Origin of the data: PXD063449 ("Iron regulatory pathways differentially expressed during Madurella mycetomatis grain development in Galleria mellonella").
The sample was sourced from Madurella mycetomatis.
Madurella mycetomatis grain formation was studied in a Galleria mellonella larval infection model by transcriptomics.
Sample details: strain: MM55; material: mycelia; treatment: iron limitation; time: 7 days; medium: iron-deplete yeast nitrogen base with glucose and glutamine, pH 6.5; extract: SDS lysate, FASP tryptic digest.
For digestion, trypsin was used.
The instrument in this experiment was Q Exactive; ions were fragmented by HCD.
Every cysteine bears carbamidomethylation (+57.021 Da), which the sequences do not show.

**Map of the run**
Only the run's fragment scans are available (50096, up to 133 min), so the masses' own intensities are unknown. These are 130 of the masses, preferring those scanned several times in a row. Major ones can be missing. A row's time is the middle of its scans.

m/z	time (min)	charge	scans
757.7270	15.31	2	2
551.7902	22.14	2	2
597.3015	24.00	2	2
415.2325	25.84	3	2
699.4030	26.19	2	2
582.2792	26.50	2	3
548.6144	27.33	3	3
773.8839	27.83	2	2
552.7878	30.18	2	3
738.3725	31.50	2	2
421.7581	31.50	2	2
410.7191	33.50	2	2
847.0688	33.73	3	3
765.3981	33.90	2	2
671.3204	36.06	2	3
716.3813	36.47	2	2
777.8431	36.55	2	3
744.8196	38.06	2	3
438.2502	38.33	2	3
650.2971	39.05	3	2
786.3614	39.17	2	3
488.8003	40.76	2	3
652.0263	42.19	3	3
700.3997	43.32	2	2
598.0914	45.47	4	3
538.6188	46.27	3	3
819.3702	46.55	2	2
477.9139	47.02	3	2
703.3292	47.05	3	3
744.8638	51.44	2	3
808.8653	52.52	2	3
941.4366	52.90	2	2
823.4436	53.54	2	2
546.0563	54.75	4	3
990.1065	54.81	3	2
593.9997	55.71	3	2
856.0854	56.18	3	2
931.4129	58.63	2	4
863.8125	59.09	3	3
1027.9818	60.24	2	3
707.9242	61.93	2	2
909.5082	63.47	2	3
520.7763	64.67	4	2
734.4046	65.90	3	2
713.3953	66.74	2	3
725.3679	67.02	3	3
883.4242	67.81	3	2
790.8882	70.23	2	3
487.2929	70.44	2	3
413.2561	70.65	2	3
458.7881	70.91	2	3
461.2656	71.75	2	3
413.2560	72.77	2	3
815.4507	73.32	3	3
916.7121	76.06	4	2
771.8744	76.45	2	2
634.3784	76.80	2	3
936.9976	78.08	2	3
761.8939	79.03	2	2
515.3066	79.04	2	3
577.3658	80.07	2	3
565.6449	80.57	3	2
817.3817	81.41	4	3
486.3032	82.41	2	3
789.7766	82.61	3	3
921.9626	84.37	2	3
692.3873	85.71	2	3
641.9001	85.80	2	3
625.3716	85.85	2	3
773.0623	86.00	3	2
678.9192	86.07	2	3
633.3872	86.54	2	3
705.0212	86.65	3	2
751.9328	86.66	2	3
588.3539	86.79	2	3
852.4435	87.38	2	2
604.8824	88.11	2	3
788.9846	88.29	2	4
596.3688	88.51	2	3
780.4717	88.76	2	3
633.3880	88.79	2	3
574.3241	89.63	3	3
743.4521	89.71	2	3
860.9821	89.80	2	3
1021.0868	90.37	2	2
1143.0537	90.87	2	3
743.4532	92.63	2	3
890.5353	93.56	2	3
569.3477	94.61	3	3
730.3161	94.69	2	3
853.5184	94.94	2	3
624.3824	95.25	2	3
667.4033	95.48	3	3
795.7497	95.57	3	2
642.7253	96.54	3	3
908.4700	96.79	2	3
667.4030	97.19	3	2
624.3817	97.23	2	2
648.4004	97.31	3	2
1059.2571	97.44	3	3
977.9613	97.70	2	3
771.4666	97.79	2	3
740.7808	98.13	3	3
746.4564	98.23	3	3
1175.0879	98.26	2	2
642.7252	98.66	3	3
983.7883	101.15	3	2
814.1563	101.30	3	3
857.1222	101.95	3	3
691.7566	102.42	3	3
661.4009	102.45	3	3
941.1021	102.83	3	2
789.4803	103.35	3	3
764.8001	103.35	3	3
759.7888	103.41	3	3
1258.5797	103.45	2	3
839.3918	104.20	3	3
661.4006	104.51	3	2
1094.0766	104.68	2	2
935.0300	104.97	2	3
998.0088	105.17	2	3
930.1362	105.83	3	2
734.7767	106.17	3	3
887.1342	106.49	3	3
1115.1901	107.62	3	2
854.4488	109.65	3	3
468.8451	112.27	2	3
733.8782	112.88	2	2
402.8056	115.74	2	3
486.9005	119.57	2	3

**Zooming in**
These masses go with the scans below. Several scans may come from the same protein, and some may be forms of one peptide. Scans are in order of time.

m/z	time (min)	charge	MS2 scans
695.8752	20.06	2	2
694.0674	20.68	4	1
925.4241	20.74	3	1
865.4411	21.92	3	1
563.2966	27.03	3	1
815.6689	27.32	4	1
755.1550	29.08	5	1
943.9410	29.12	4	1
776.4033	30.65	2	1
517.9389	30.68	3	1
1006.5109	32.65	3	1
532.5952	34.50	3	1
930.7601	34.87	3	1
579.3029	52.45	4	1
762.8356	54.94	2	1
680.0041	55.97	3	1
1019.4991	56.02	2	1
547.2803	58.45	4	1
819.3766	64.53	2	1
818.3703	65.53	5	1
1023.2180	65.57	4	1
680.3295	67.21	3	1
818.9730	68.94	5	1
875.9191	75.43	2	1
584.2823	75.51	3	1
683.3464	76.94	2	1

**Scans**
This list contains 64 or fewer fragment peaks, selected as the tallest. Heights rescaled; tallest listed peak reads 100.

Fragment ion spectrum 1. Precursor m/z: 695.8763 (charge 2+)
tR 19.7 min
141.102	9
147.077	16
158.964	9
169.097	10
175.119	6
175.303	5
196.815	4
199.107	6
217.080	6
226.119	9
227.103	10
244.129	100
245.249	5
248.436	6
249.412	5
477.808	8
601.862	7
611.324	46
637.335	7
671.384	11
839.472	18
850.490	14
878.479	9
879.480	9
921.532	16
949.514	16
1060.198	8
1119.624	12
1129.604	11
Peak annotations:
147.077,y1 +Q
244.129,y2 +P
611.324,b5
878.479,b8 +PAV
949.514,b9 +A
227.103,y2-NH3
226.119,b2-NH3
1129.604,b11-H2O
850.490,a8
141.102,internal-PA-CO
169.097,internal-PA
199.107,internal-PT
879.480,b8 M+1
Best hit: NKRPDPAVAPTPQ 90%

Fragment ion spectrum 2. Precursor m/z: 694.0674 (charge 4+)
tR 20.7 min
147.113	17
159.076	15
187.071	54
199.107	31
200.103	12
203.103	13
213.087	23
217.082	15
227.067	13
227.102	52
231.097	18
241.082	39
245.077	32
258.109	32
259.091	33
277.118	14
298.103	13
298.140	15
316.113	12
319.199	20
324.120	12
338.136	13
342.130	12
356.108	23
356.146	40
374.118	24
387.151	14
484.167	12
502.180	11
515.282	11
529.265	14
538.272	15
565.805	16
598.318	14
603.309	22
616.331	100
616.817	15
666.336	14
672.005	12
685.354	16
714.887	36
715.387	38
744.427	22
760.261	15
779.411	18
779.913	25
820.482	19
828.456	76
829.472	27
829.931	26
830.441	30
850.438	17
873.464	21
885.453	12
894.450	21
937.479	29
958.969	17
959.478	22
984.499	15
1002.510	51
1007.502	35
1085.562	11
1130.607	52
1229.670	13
Peak annotations:
147.113,y1 +K
319.199,y3 +TA
616.331,y6 +PAE
744.427,y7 +K
873.464,y8 +E
1002.510,y9 +E
1130.607,y10 +K
565.805,y10++
1229.670,y11 +V
714.887,y14++ +GAA
779.411,y15++ +E
829.931,y16++ +T
894.450,y17++ +E
958.969,y18++ +E
1007.502,y19++ +P
672.005,y19+++
258.109,b3 +AGE
387.151,b4 +E
502.180,b5 +D
760.261,b7 +EE
598.318,y6-H2O
984.499,y9-H2O
885.453,y17-H2O++
484.167,b5-H2O
200.103,internal-GAA
298.103,internal-GEE-H2O
298.140,internal-PAE
316.113,internal-GEE
338.136,internal-EEP-H2O
356.108,internal-EED-H2O
356.146,internal-EEP
374.118,internal-EED
515.282,internal-KEEK
715.387,y14++ M+1
779.913,y15++ M+1
959.478,y18++ M+1
Best hit: AGEEDEEPEETEGAAVKEEKPAETAK 99%

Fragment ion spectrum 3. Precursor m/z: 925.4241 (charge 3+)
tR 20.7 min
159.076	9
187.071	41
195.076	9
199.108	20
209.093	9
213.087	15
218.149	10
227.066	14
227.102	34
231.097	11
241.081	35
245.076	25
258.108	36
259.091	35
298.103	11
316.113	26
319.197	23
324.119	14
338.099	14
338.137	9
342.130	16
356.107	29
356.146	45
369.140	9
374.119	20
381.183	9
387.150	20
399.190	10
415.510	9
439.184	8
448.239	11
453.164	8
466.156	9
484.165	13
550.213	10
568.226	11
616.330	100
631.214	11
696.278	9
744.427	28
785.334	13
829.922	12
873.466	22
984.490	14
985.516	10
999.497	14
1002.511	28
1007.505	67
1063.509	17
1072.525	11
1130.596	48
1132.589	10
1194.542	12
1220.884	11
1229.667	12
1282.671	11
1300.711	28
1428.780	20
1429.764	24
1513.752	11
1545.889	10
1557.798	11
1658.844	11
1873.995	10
Peak annotations:
218.149,y2 +AK
319.197,y3 +T
448.239,y4 +E
616.330,y6 +PA
744.427,y7 +K
873.466,y8 +E
1002.511,y9 +E
1130.596,y10 +K
1229.667,y11 +V
1300.711,y12 +A
1428.780,y14 +GA
1557.798,y15 +E
1658.844,y16 +T
829.922,y16++
1007.505,y19++ +PEE
258.108,b3 +AGE
387.150,b4 +E
631.214,b6 +DE
984.490,y9-H2O
1063.509,y20-NH3++
369.140,b4-H2O
484.165,b5-H2O
159.076,internal-GE-CO
187.071,internal-GE
199.108,internal-EP-CO
209.093,internal-EP-H2O
213.087,internal-ET-H2O
227.066,internal-ED-H2O
227.102,internal-EP
231.097,internal-ET
241.081,internal-EE-H2O
245.076,internal-ED
259.091,internal-EE
298.103,internal-GEE-H2O
316.113,internal-GEE
338.137,internal-EEP-H2O
356.107,internal-EED-H2O
356.146,internal-EEP
374.119,internal-EED
399.190,internal-PAET
Best hit: AGEEDEEPEETEGAAVKEEKPAETAK picked at isotope +1 99%

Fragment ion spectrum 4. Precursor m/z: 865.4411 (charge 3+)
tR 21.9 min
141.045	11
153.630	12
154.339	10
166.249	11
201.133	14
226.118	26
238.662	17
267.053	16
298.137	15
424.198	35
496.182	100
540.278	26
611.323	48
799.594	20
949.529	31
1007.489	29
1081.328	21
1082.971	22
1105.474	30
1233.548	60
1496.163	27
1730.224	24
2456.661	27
Peak annotations:
540.278,y5
1007.489,y10
611.323,b5
949.529,b9
226.118,b2-NH3
Best hit: NKRPDPAVAPTPQNTPANNAPISSH 60%

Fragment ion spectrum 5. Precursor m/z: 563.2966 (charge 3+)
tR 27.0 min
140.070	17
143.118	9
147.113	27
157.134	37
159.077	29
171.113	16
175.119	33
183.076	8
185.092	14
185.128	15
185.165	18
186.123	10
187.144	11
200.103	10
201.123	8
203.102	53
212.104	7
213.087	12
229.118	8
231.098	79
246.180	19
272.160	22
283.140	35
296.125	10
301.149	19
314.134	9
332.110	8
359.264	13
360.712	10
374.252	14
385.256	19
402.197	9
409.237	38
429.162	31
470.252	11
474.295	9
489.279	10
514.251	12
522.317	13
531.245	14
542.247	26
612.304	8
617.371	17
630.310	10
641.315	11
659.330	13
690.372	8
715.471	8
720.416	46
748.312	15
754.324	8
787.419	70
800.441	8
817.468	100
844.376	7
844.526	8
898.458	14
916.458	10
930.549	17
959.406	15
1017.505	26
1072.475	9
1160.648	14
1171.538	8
Peak annotations:
147.113,y1 +K
246.180,y2 +V
359.264,y3 +L
474.295,y4 +D
690.372,y6 +SE
787.419,y7 +P
916.458,y8 +E
1017.505,y9 +T
659.330,y12++ +N(+0.98)GK
159.077,b2 +SA
272.160,b3 +I
898.458,y8-H2O
296.125,internal-EPS-H2O
301.149,internal-N(+0.98)GK
314.134,internal-EPS
332.110,internal-SED
402.197,internal-N(+0.98)GKT
429.162,internal-PSED
542.247,internal-PSEDL
641.315,internal-PSEDLV
Best hit: SAIVN(+0.98)GKTEPSEDLVK 90%

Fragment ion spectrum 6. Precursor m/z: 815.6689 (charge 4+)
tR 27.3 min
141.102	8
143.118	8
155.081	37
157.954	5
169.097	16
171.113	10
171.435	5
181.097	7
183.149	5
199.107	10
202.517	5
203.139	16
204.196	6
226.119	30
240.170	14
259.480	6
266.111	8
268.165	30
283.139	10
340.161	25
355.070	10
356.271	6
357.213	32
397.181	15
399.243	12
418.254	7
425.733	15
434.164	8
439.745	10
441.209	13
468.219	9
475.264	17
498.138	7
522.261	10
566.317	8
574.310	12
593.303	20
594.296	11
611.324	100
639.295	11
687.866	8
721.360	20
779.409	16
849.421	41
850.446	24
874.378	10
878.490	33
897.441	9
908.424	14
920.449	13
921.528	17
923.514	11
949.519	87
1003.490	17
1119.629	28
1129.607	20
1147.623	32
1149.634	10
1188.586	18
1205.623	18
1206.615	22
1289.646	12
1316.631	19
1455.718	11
Relative to scan 1, this peptide measures about 1868.91 Da heavier. Recurring here: scan 1's b5, b8 and b9.
Peak annotations:
203.139,y2 +IA
357.213,y4 +PG
1205.623,y12
399.243,b3 +NKR
611.324,b5 +PD
779.409,b7 +PA
878.490,b8 +V
439.745,b8++
949.519,b9 +A
475.264,b9++
1147.623,b11 +PT
574.310,b11++
1188.586,y12-NH3
226.119,b2-NH3
594.296,b5-NH3
1129.607,b11-H2O
921.528,a9
1119.629,a11
141.102,internal-PA-CO
143.118,internal-AV-CO
155.081,internal-PG
169.097,internal-PA
171.113,internal-AV
181.097,internal-PT-H2O
199.107,internal-PT
268.165,internal-PAV
283.139,internal-PAN
340.161,internal-PQN
397.181,internal-PANN
441.209,internal-TPQN
468.219,internal-PANNA
593.303,internal-PISSHA
Best hit: NKRPDPAVAPTPQNTPANNAPISSHAQQPGIA 90%

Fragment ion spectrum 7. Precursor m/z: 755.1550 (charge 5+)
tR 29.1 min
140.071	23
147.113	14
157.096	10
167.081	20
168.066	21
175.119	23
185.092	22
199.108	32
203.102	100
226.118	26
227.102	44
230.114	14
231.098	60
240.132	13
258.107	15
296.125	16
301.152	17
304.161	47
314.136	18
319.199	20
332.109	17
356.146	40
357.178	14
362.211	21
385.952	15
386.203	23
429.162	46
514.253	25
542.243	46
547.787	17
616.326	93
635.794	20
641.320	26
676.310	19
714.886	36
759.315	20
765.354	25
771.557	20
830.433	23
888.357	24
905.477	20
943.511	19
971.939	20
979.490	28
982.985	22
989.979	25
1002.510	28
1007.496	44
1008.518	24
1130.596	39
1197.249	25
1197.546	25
Against scan 2, this peptide measures about 998.50 Da heavier. Shared peaks include scan 2's y1, y3, y6, y9, y10, y14++ and y19++.
Peak annotations:
147.113,y1 +K
319.199,y3 +TA
616.326,y6 +PAE
1002.510,y9 +EEK
1130.596,y10 +K
714.886,y14++
1007.496,y19++
231.098,b2 +TE
203.102,a2
258.107,internal-AGE
296.125,internal-EPS-H2O
314.136,internal-EPS
332.109,internal-SED
356.146,internal-EEP
386.203,internal-KAGE
429.162,internal-PSED
542.243,internal-PSEDL
Best hit: TEPSEDLVKAGEEDEEPEETEGAAVKEEKPAETAK 60%

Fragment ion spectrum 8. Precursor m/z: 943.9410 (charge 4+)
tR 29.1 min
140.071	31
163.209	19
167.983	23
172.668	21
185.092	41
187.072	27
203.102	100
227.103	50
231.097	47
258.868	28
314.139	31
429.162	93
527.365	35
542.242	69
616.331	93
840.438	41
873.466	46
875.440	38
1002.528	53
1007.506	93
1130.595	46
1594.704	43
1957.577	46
Peak annotations:
616.331,y6
873.466,y8 +EK
1130.595,y10 +KE
1007.506,y19++
231.097,b2 +TE
203.102,a2
185.092,internal-PS
187.072,internal-GE
227.103,internal-EP
429.162,internal-PSED
542.242,internal-PSEDL
Best hit: TEPSEDLVKAGEEDEEPEETEGAAVKEEKPAETAK picked at isotope +1 60%

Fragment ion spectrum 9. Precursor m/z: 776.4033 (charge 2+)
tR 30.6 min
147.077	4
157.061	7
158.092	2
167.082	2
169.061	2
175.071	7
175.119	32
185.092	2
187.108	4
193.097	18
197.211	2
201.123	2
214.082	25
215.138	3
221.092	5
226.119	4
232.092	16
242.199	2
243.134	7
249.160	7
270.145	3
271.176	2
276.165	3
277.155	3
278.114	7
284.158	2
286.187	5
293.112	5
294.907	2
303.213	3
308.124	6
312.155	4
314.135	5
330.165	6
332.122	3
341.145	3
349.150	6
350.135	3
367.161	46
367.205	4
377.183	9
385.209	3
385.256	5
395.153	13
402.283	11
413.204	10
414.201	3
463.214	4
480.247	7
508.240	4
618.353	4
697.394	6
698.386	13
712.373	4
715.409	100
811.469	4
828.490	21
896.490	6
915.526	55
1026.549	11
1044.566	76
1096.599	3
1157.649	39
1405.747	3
Peak annotations:
175.119,y1 +R
303.213,y2 +K
402.283,y3 +V
618.353,y5 +SE
715.409,y6 +P
828.490,y7 +L
915.526,y8 +S
1044.566,y9 +E
1157.649,y10 +I
175.071,b2 +SS
232.092,b3 +G
395.153,b4 +Y
508.240,b5 +I
158.092,y1-NH3
286.187,y2-NH3
385.256,y3-NH3
697.394,y6-H2O
698.386,y6-NH3
811.469,y7-NH3
1026.549,y9-H2O
157.061,b2-H2O
214.082,b3-H2O
147.077,a2
367.161,a4
480.247,a5
167.082,internal-PS-H2O
185.092,internal-PS
193.097,internal-GY-CO
201.123,internal-SL
215.138,internal-IE-CO
221.092,internal-GY
243.134,internal-IE
249.160,internal-YI-CO
277.155,internal-YI
308.124,internal-SGY
312.155,internal-IES-H2O
314.135,internal-PSE
330.165,internal-IES
385.209,internal-SLPS
413.204,internal-PSEV
Best hit: SSGYIESLPSEVKR 99%

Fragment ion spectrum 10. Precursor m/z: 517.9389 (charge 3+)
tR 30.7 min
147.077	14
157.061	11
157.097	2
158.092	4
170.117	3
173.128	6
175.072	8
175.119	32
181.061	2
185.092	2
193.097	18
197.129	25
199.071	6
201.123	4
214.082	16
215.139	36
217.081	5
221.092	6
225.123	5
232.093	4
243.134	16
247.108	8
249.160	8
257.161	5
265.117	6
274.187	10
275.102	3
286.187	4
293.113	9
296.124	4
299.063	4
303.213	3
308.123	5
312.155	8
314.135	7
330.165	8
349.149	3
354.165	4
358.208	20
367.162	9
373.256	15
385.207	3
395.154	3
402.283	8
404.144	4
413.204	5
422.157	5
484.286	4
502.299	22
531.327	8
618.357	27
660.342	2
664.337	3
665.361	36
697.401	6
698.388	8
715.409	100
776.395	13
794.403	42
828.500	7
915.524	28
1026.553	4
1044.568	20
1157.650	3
Same neutral mass as scan 9, in a different charge state and at about the same time. Shared peaks include that scan's y2, y3, y5, y6, y7, y8, y9 and y10.
Peak annotations:
175.119,y1 +R
303.213,y2 +K
402.283,y3 +V
531.327,y4 +E
618.357,y5 +S
715.409,y6 +P
358.208,y6++
828.500,y7 +L
915.524,y8 +S
1044.568,y9 +E
1157.650,y10 +I
175.072,b2 +SS
232.093,b3 +G
395.154,b4 +Y
158.092,y1-NH3
286.187,y2-NH3
257.161,y4-H2O++
697.401,y6-H2O
698.388,y6-NH3
1026.553,y9-H2O
157.061,b2-H2O
214.082,b3-H2O
147.077,a2
367.162,a4
157.097,internal-PS-CO
173.128,internal-SL-CO
185.092,internal-PS
193.097,internal-GY-CO
199.071,internal-ES-H2O
201.123,internal-SL
215.139,internal-IE-CO
217.081,internal-ES
221.092,internal-GY
225.123,internal-IE-H2O
243.134,internal-IE
296.124,internal-PSE-H2O
308.123,internal-SGY
312.155,internal-IES-H2O
314.135,internal-PSE
330.165,internal-IES
385.207,internal-SLPS
413.204,internal-PSEV
Best hit: SSGYIESLPSEVKR 99%

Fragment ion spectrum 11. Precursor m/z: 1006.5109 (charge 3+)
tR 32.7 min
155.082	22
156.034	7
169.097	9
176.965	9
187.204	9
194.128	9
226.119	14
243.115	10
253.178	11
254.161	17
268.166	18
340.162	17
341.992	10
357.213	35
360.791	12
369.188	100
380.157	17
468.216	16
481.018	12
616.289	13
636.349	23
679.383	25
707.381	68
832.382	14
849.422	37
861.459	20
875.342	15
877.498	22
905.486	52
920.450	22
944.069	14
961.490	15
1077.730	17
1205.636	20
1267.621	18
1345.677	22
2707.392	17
Against scan 6, this peptide measures about 242.14 Da lighter. The peaks in common include scan 6's y4 and y12. Shifted by that mass: that scan's b5 to 369.188 (b3 here), b8 to 636.349 (b6 here), b9 to 707.381 (b7 here), b11 to 905.486 (b9 here).
Peak annotations:
357.213,y4
1205.636,y12
254.161,b2 +RP
369.188,b3 +D
636.349,b6 +PAV
707.381,b7 +A
905.486,b9 +PT
1345.677,b13
1267.621,y26-H2O++
679.383,a7
155.082,internal-PG
169.097,internal-PA
226.119,internal-PQ
268.166,internal-PAV
340.162,internal-PQN
Best hit: RPDPAVAPTPQNTPANNAPISSHAQQPGIA 90%

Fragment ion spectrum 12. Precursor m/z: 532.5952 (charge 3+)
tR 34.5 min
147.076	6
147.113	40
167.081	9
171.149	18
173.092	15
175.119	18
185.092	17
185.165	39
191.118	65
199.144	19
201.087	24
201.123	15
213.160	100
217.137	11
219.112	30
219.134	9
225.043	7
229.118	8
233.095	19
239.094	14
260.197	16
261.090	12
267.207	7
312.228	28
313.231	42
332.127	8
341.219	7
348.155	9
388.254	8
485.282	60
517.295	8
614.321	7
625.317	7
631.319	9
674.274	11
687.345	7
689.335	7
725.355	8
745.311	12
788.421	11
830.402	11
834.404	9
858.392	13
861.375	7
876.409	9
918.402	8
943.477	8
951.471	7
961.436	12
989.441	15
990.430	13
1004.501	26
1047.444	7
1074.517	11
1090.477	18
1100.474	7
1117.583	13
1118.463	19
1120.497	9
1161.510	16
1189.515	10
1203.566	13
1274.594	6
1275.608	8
Peak annotations:
147.113,y1 +K
260.197,y2 +L
388.254,y4 +GA
517.295,y5 +E
788.421,y7 +RD
1004.501,y9 +TD
1117.583,y10 +I
689.335,y12++ +EM
219.112,b2 +FA
348.155,b3 +E
191.118,a2
332.127,internal-AEM
Best hit: FAEMITDRDEGALK 99%

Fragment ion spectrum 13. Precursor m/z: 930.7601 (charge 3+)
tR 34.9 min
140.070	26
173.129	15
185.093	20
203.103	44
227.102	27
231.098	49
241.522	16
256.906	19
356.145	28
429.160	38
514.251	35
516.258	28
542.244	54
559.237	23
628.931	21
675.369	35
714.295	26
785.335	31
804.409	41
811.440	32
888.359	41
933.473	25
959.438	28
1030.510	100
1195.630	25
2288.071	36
Peak annotations:
675.369,y7
804.409,y8 +E
1030.510,y10 +PE
959.438,y18++
231.098,b2 +TE
203.103,a2
356.145,internal-EEP
429.160,internal-PSED
542.244,internal-PSEDL
Best hit: TEPSEDLVKAGEEDEEPEETEGAAVK picked at isotope +2 60%

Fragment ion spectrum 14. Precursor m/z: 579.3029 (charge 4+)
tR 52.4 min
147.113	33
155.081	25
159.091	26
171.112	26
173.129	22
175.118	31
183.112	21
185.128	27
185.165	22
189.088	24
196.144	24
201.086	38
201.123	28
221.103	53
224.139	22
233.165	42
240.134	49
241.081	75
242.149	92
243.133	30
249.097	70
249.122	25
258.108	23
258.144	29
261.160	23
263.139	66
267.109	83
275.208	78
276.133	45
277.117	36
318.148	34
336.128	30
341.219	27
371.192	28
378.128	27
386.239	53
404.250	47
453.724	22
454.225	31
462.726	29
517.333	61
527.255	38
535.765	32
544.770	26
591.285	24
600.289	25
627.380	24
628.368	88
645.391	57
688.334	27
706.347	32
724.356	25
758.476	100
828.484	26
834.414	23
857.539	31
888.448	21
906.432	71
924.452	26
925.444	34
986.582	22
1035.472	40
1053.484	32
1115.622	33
Peak annotations:
147.113,y1 +K
275.208,y2 +K
404.250,y3 +E
517.333,y4 +L
645.391,y5 +Q
758.476,y6 +L
857.539,y7 +V
986.582,y8 +E
1115.622,y9 +E
267.109,b2 +EH
724.356,b6
924.452,b8 +AE
462.726,b8++
600.289,b10++ +FQ
386.239,y3-H2O
627.380,y5-H2O
628.368,y5-NH3
249.097,b2-H2O
336.128,b3-H2O
706.347,b6-H2O
906.432,b8-H2O
453.724,b8-H2O++
1053.484,b9-H2O
527.255,b9-H2O++
591.285,b10-H2O++
201.086,internal-EA
240.134,internal-EK-H2O
242.149,internal-LQ
243.133,internal-LE
249.122,internal-EF-CO
258.108,internal-QE
258.144,internal-EK
276.133,internal-FQ
277.117,internal-EF
341.219,internal-VLQ
371.192,internal-QLE
Best hit: EHSKLEAEFQEEVLQLEKK 99%

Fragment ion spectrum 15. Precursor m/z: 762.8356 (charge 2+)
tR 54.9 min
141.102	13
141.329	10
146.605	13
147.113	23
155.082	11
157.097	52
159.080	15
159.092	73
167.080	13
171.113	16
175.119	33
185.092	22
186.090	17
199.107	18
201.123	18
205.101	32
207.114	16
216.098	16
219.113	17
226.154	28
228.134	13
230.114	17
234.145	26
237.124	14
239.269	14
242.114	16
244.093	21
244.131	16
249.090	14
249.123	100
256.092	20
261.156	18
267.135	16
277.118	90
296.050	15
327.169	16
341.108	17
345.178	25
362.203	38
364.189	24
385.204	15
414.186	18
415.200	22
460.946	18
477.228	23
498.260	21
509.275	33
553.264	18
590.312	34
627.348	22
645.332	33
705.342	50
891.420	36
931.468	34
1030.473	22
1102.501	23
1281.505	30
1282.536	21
Peak annotations:
147.113,y1 +K
261.156,y2 +N
362.203,y3 +T
509.275,y4 +F
277.118,b2 +FE
244.131,y2-NH3
345.178,y3-NH3
249.123,a2
Best hit: FEFAENDYFTNK 80%

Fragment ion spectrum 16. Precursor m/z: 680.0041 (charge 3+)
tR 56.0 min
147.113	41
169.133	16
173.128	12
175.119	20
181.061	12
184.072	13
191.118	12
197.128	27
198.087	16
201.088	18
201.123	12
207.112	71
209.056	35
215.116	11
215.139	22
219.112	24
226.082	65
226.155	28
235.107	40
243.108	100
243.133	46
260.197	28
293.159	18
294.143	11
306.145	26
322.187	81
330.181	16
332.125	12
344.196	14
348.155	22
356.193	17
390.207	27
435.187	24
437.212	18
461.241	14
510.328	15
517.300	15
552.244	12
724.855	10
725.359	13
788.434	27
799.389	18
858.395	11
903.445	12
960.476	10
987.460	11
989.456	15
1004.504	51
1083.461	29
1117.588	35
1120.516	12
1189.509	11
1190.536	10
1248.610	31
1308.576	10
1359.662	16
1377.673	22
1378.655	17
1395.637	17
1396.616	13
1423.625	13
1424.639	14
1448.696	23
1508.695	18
Compared with scan 12, the neutral mass is about 442.23 Da heavier. Recurring here: scan 12's y1, y2, y5, y7, y9 and y10.
Peak annotations:
147.113,y1 +K
260.197,y2 +L
517.300,y5 +EGA
788.434,y7 +RD
903.445,y8 +D
1004.504,y9 +T
1117.588,y10 +I
1248.610,y11 +M
1377.673,y12 +E
1448.696,y13 +A
724.855,y13++
243.108,b2 +NQ
356.193,b3 +I
987.460,y9-NH3
1359.662,y12-H2O
226.082,b2-NH3
215.116,a2
306.145,internal-SFA
332.125,internal-AEM
348.155,internal-FAE
435.187,internal-SFAE
725.359,y13++ M+1
Best hit: NQISFAEMITDRDEGALK 99%

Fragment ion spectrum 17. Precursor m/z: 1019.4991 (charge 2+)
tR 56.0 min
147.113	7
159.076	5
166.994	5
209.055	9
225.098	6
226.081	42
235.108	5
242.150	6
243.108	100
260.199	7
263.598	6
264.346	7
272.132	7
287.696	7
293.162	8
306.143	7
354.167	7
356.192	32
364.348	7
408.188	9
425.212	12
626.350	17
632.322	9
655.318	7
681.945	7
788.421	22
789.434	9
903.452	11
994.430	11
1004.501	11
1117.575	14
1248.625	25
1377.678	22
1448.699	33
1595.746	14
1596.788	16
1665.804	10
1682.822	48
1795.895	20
The same neutral mass as scan 16, in a different charge state and at about the same time. Shared peaks include scan 16's y2, y7, y8, y9, y10, y11, y12 and y13.
Peak annotations:
147.113,y1 +K
260.199,y2 +L
632.322,y6
788.421,y7 +R
903.452,y8 +D
1004.501,y9 +T
1117.575,y10 +I
1248.625,y11 +M
1377.678,y12 +E
1448.699,y13 +A
1595.746,y14 +F
1682.822,y15 +S
1795.895,y16 +I
243.108,b2 +NQ
356.192,b3 +I
1665.804,y15-NH3
225.098,b2-H2O
226.081,b2-NH3
425.212,b4-H2O
235.108,internal-SF
242.150,internal-QI
306.143,internal-SFA
Best hit: NQISFAEMITDRDEGALK 99%

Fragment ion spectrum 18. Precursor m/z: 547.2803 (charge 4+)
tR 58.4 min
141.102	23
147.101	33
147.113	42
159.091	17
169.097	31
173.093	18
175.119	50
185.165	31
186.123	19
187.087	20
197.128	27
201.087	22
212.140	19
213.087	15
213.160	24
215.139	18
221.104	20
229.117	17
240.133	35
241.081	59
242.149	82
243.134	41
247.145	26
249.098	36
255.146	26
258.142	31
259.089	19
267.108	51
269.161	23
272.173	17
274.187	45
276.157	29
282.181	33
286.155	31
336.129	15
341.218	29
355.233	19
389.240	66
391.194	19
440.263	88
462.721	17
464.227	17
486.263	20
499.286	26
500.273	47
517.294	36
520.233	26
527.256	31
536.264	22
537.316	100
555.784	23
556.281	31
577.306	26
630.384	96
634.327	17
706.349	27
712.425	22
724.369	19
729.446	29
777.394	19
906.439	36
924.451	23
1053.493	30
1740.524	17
Relative to scan 14, this peptide measures about 128.09 Da lighter. Recurring here: that scan's b2, b6, b8, b8++ and y1. Moved by the same mass: that scan's y3 to 276.157 (y2 here), y4 to 389.240 (y3 here), y5 to 517.294 (y4 here), y6 to 630.384 (y5 here), y7 to 729.446 (y6 here).
Peak annotations:
147.113,y1 +K
276.157,y2 +E
389.240,y3 +L
517.294,y4 +Q
630.384,y5 +L
729.446,y6 +V
267.108,b2 +EH
724.369,b6
924.451,b8 +AE
462.721,b8++
536.264,b9++ +F
258.142,y2-H2O
499.286,y4-H2O
500.273,y4-NH3
712.425,y6-NH3
249.098,b2-H2O
336.129,b3-H2O
464.227,b4-H2O
577.306,b5-H2O
706.349,b6-H2O
777.394,b7-H2O
906.439,b8-H2O
1053.493,b9-H2O
527.256,b9-H2O++
341.218,internal-VLQ
355.233,internal-LQL
Best hit: EHSKLEAEFQEEVLQLEK 99%

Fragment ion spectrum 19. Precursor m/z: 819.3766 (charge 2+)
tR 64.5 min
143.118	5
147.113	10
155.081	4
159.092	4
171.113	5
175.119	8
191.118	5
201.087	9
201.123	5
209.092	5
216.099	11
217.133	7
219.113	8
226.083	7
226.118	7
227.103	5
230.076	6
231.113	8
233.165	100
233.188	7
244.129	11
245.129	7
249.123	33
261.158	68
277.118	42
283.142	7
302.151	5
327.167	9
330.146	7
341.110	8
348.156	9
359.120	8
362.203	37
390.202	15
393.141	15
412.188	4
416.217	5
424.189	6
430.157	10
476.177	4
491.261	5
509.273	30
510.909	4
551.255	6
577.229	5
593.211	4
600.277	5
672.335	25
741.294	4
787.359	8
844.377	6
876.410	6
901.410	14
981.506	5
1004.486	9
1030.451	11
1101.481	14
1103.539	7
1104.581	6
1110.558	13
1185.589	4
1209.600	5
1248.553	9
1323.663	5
Peak annotations:
147.113,y1 +K
362.203,y3 +TN
509.273,y4 +F
672.335,y5 +Y
787.359,y6 +D
901.410,y7 +N
1030.451,y8 +E
1101.481,y9 +A
1248.553,y10 +F
261.158,b2 +IF
390.202,b3 +E
244.129,y2-NH3
491.261,y4-H2O
233.165,a2
191.118,internal-FA-CO
201.087,internal-AE
216.099,internal-TN
219.113,internal-FA
230.076,internal-ND
231.113,internal-FT-H2O
249.123,internal-FT
277.118,internal-FE
330.146,internal-EFA-H2O
341.110,internal-END-H2O
348.156,internal-EFA
359.120,internal-END
393.141,internal-NDY
412.188,internal-YFT
424.189,internal-FEF
430.157,internal-AEND
Best hit: IFEFAENDYFTNK 99%

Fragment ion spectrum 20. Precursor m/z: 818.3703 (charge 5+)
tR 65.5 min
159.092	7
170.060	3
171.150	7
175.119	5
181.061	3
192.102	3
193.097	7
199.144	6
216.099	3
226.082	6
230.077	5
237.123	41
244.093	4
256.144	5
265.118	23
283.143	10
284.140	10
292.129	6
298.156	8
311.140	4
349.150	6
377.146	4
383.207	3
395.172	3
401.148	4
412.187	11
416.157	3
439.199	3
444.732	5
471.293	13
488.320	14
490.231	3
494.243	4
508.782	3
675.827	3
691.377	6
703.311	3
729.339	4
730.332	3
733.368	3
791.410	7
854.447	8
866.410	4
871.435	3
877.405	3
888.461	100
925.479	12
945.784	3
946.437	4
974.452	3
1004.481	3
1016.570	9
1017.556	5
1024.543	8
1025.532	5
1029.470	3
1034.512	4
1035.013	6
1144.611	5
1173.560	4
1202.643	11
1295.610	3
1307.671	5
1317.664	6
Peak annotations:
175.119,y1 +R
488.320,y4 +LTV
791.410,y7 +GMD
888.461,y8 +P
444.732,y8++
508.782,y9++ +K
1202.643,y10 +W
1317.664,y11 +D
1034.512,y18++
1173.560,y20++ +YD
945.784,y25+++
265.118,b2 +TY
412.187,b3 +F
703.311,b5 +YQ
471.293,y4-NH3
871.435,y8-NH3
237.123,a2
216.099,internal-NE-CO
226.082,internal-NE-H2O
230.077,internal-GGD
244.093,internal-NE
283.143,internal-YF-CO
292.129,internal-YQ
311.140,internal-YF
377.146,internal-GGDF
401.148,internal-PGMD
416.157,internal-YDH
439.199,internal-FYQ
159.092,imm W
1035.013,y18++ M+1
Best hit: TYFYQNESGYGGDFIYDHAEGDKIDWKPGMDLTVR 90%
Probable second peptide in the scan: VVEPWVAYGYPNLK/2 at m/z 817.93, with b2 199.144, y6 691.377, y7 854.447, y8 925.479, y9 1024.543, y11 1307.671

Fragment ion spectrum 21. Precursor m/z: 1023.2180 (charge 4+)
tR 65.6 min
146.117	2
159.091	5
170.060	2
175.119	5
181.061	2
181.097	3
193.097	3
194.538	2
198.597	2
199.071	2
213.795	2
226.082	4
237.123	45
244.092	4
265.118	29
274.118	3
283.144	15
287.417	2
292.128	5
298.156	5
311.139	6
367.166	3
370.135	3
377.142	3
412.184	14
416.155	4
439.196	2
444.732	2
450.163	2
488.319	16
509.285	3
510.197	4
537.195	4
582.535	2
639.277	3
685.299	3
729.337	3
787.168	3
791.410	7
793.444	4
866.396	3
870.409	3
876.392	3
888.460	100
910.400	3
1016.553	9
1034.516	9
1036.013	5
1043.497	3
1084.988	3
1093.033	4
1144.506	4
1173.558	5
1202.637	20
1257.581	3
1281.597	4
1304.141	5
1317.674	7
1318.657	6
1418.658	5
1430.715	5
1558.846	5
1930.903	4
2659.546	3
Peak annotations:
175.119,y1 +R
488.319,y4 +LTV
791.410,y7 +GMD
888.460,y8 +P
444.732,y8++
1016.553,y9 +K
1202.637,y10 +W
1317.674,y11 +D
1558.846,y13 +KI
1034.516,y18++
1173.558,y20++ +YD
265.118,b2 +TY
412.184,b3 +F
685.299,b5-H2O
237.123,a2
226.082,internal-NE-H2O
244.092,internal-NE
283.144,internal-YF-CO
292.128,internal-YQ
311.139,internal-YF
377.142,internal-GGDF
416.155,internal-YDH
439.196,internal-FYQ
159.091,imm W
Best hit: TYFYQNESGYGGDFIYDHAEGDKIDWKPGMDLTVR picked at isotope +2 90%

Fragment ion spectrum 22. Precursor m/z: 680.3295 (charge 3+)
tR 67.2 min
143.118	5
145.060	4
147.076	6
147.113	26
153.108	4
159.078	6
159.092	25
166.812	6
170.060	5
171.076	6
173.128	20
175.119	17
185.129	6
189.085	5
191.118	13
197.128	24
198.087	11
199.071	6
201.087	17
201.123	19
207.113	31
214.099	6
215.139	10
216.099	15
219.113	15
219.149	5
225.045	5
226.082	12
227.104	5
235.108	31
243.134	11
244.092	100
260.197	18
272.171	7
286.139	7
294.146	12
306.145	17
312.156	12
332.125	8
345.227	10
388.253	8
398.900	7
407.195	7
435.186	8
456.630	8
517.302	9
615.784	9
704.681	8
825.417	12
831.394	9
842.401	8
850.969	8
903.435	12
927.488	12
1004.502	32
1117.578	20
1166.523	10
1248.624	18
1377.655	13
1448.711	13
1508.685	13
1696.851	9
Compared with scan 16, this peptide measures about 0.98 Da heavier. Recurring here: that scan's y2, y5, y8, y9, y10, y11, y12 and y13. Shifted by that mass: scan 16's b2 to 244.092.
Peak annotations:
147.113,y1 +K
260.197,y2 +L
388.253,y4 +GA
517.302,y5 +E
903.435,y8 +DRD
1004.502,y9 +T
1117.578,y10 +I
1248.624,y11 +M
1377.655,y12 +E
1448.711,y13 +A
244.092,b2 +N(+0.98)Q
226.082,b2-H2O
216.099,a2
306.145,internal-SFA
332.125,internal-AEM
435.186,internal-SFAE
Best hit: N(+0.98)QISFAEMITDRDEGALK 65%; else NQ(+0.98)ISFAEMITDRDEGALK 25%

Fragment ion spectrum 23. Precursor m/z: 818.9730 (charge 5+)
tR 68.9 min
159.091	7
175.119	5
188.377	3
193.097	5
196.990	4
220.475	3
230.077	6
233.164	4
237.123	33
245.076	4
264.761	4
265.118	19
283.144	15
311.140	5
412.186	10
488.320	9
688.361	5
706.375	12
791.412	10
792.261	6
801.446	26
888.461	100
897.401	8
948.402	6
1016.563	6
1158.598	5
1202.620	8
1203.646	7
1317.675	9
Peak annotations:
175.119,y1 +R
488.320,y4 +LTV
791.412,y7 +GMD
888.461,y8 +P
1016.563,y9 +K
1202.620,y10 +W
1317.675,y11 +D
265.118,b2 +TY
412.186,b3 +F
237.123,a2
230.077,internal-GGD
245.076,internal-N(+0.98)E
283.144,internal-YF-CO
311.140,internal-YF
159.091,imm W
Best hit: TYFYQN(+0.98)ESGYGGDFIYDHAEGDKIDWKPGMDLTVR picked at isotope +2 65%; else TYFYQ(+0.98)NESGYGGDFIYDHAEGDKIDWKPGMDLTVR picked at isotope +2 15%; else TYFYQNESGYGGDFIYDHAEGDKIDWKPGMDLTVR picked at isotope +3 10%
The extra dalton could be deamidation or an isotope peak.

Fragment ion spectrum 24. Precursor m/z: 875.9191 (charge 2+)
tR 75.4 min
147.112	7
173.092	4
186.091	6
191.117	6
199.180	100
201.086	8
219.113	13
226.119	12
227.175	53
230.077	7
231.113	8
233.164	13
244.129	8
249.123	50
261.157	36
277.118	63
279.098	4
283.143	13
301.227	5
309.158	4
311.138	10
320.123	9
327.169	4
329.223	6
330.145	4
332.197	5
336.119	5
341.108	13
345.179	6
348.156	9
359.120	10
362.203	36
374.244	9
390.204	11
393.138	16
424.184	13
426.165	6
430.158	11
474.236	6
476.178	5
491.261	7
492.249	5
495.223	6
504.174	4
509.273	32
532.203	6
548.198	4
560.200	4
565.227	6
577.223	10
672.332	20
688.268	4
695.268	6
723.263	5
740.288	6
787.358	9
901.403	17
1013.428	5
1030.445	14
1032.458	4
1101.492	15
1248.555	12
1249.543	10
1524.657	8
Against scan 19, this peptide measures about 113.08 Da heavier. The peaks in common include scan 19's y3, y4, y5, y6, y7, y8, y9 and y10. Moved by the same mass: that scan's b2 to 374.244 (b3 here).
Peak annotations:
147.112,y1 +K
261.157,y2 +N
362.203,y3 +T
509.273,y4 +F
672.332,y5 +Y
787.358,y6 +D
901.403,y7 +N
1030.445,y8 +E
1101.492,y9 +A
1248.555,y10 +F
1524.657,y12 +FE
227.175,b2 +LI
374.244,b3 +F
244.129,y2-NH3
345.179,y3-NH3
491.261,y4-H2O
492.249,y4-NH3
1013.428,y8-NH3
199.180,a2
173.092,internal-AE-CO
191.117,internal-FA-CO
201.086,internal-AE
219.113,internal-FA
230.077,internal-ND
231.113,internal-FT-H2O
249.123,internal-FT
277.118,internal-FE
279.098,internal-DY
283.143,internal-YF-CO
311.138,internal-YF
330.145,internal-EFA-H2O
341.108,internal-END-H2O
348.156,internal-EFA
359.120,internal-END
390.204,internal-IFE
393.138,internal-NDY
424.184,internal-FEF
426.165,internal-DYF
430.158,internal-AEND
495.223,internal-FEFA
Best hit: LIFEFAENDYFTNK 99%

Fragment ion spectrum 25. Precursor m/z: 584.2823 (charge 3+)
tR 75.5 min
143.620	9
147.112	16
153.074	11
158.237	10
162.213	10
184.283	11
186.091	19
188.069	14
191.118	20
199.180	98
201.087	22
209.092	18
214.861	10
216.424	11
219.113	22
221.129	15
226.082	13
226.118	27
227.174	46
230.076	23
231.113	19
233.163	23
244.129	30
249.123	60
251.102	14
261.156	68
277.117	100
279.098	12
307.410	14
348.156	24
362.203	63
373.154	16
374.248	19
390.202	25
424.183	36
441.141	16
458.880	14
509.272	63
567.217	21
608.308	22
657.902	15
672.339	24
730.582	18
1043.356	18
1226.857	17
Same neutral mass as scan 24, in a different charge state and at about the same time. The peaks in common include scan 24's b2, b3, y1, y2, y3, y4 and y5.
Peak annotations:
147.112,y1 +K
261.156,y2 +N
362.203,y3 +T
509.272,y4 +F
672.339,y5 +Y
227.174,b2 +LI
374.248,b3 +F
244.129,y2-NH3
199.180,a2
348.156,internal-EFA
390.202,internal-IFE
Best hit: LIFEFAENDYFTNK 99%

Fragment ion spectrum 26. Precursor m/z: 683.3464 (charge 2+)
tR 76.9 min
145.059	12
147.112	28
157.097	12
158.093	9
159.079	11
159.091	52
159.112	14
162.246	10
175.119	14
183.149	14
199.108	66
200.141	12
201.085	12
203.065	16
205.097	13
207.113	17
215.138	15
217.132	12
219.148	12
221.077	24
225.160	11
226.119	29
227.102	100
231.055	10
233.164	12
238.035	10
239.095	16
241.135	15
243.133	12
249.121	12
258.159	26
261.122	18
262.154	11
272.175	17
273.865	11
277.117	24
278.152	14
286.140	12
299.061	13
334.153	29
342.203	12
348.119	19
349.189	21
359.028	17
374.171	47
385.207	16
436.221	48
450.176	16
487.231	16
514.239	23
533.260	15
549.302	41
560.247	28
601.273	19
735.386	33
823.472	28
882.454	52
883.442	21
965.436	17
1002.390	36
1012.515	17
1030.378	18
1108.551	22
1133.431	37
Peak annotations:
147.112,y1 +K
278.152,y2 +M
349.189,y3 +A
436.221,y4 +S
549.302,y5 +L
735.386,y6 +W
882.454,y7 +F
1108.551,y9 +PE
145.059,b2 +SG
261.122,y2-NH3
374.171,internal-PEF
560.247,internal-PEFW
159.091,imm W
Best hit: SGIPEFWLSAMK 99%

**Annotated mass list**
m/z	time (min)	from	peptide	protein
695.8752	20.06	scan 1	NKRPDPAVAPTPQ	Nucleosome assembly protein 1 (A0A175WFQ0)
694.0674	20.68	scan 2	AGEEDEEPEETEGAAVKEEKPAETAK	Nucleosome assembly protein 1 (A0A175WFQ0)
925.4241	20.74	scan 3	AGEEDEEPEETEGAAVKEEKPAETAK picked at isotope +1	Nucleosome assembly protein 1 (A0A175WFQ0)
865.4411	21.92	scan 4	NKRPDPAVAPTPQNTPANNAPISSH (uncertain)	Nucleosome assembly protein 1 (A0A175WFQ0), if the peptide is right
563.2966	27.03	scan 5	SAIVN(+0.98)GKTEPSEDLVK	Nucleosome assembly protein 1 (A0A175WFQ0)
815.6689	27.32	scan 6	NKRPDPAVAPTPQNTPANNAPISSHAQQPGIA	Nucleosome assembly protein 1 (A0A175WFQ0)
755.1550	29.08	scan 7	TEPSEDLVKAGEEDEEPEETEGAAVKEEKPAETAK (uncertain)	Nucleosome assembly protein 1 (A0A175WFQ0), if the peptide is right
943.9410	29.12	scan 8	TEPSEDLVKAGEEDEEPEETEGAAVKEEKPAETAK picked at isotope +1 (uncertain)	Nucleosome assembly protein 1 (A0A175WFQ0), if the peptide is right
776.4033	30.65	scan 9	SSGYIESLPSEVKR	Nucleosome assembly protein 1 (A0A175WFQ0)
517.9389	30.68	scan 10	SSGYIESLPSEVKR	Nucleosome assembly protein 1 (A0A175WFQ0)
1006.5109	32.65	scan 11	RPDPAVAPTPQNTPANNAPISSHAQQPGIA	Nucleosome assembly protein 1 (A0A175WFQ0)
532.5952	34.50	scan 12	FAEMITDRDEGALK	Nucleosome assembly protein 1 (A0A175WFQ0)
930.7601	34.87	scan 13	TEPSEDLVKAGEEDEEPEETEGAAVK picked at isotope +2 (uncertain)	Nucleosome assembly protein 1 (A0A175WFQ0), if the peptide is right
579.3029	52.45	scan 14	EHSKLEAEFQEEVLQLEKK	Nucleosome assembly protein 1 (A0A175WFQ0)
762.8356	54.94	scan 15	FEFAENDYFTNK (uncertain)	Nucleosome assembly protein 1 (A0A175WFQ0), if the peptide is right
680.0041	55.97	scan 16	NQISFAEMITDRDEGALK	Nucleosome assembly protein 1 (A0A175WFQ0)
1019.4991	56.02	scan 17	NQISFAEMITDRDEGALK	Nucleosome assembly protein 1 (A0A175WFQ0)
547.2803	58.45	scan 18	EHSKLEAEFQEEVLQLEK	Nucleosome assembly protein 1 (A0A175WFQ0)
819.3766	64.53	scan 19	IFEFAENDYFTNK	Nucleosome assembly protein 1 (A0A175WFQ0)
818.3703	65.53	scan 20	TYFYQNESGYGGDFIYDHAEGDKIDWKPGMDLTVR	Nucleosome assembly protein 1 (A0A175WFQ0)
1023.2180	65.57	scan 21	TYFYQNESGYGGDFIYDHAEGDKIDWKPGMDLTVR picked at isotope +2	Nucleosome assembly protein 1 (A0A175WFQ0)
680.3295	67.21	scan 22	N(+0.98)QISFAEMITDRDEGALK (uncertain)	Nucleosome assembly protein 1 (A0A175WFQ0)
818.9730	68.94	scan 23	TYFYQN(+0.98)ESGYGGDFIYDHAEGDKIDWKPGMDLTVR picked at isotope +2 (uncertain)	Nucleosome assembly protein 1 (A0A175WFQ0)
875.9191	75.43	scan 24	LIFEFAENDYFTNK	Nucleosome assembly protein 1 (A0A175WFQ0)
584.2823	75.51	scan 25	LIFEFAENDYFTNK	Nucleosome assembly protein 1 (A0A175WFQ0)
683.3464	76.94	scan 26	SGIPEFWLSAMK	Nucleosome assembly protein 1 (A0A175WFQ0)

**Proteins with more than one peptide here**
- Scans 1, 2, 3, 5, 6, 9, 10, 11, 12, 14, 16, 17, 18, 19, 20, 21, 22, 23, 24, 25 and 26: 14 peptides of Nucleosome assembly protein 1 (MMYC01_200720, A0A175WFQ0). These scans cover residues 7-38, 72-85, 96-114, 127-168, 170-199, 216-229 and 234-268 of its 400 residues. Scans 4, 7, 8, 13 and 15 may belong here too.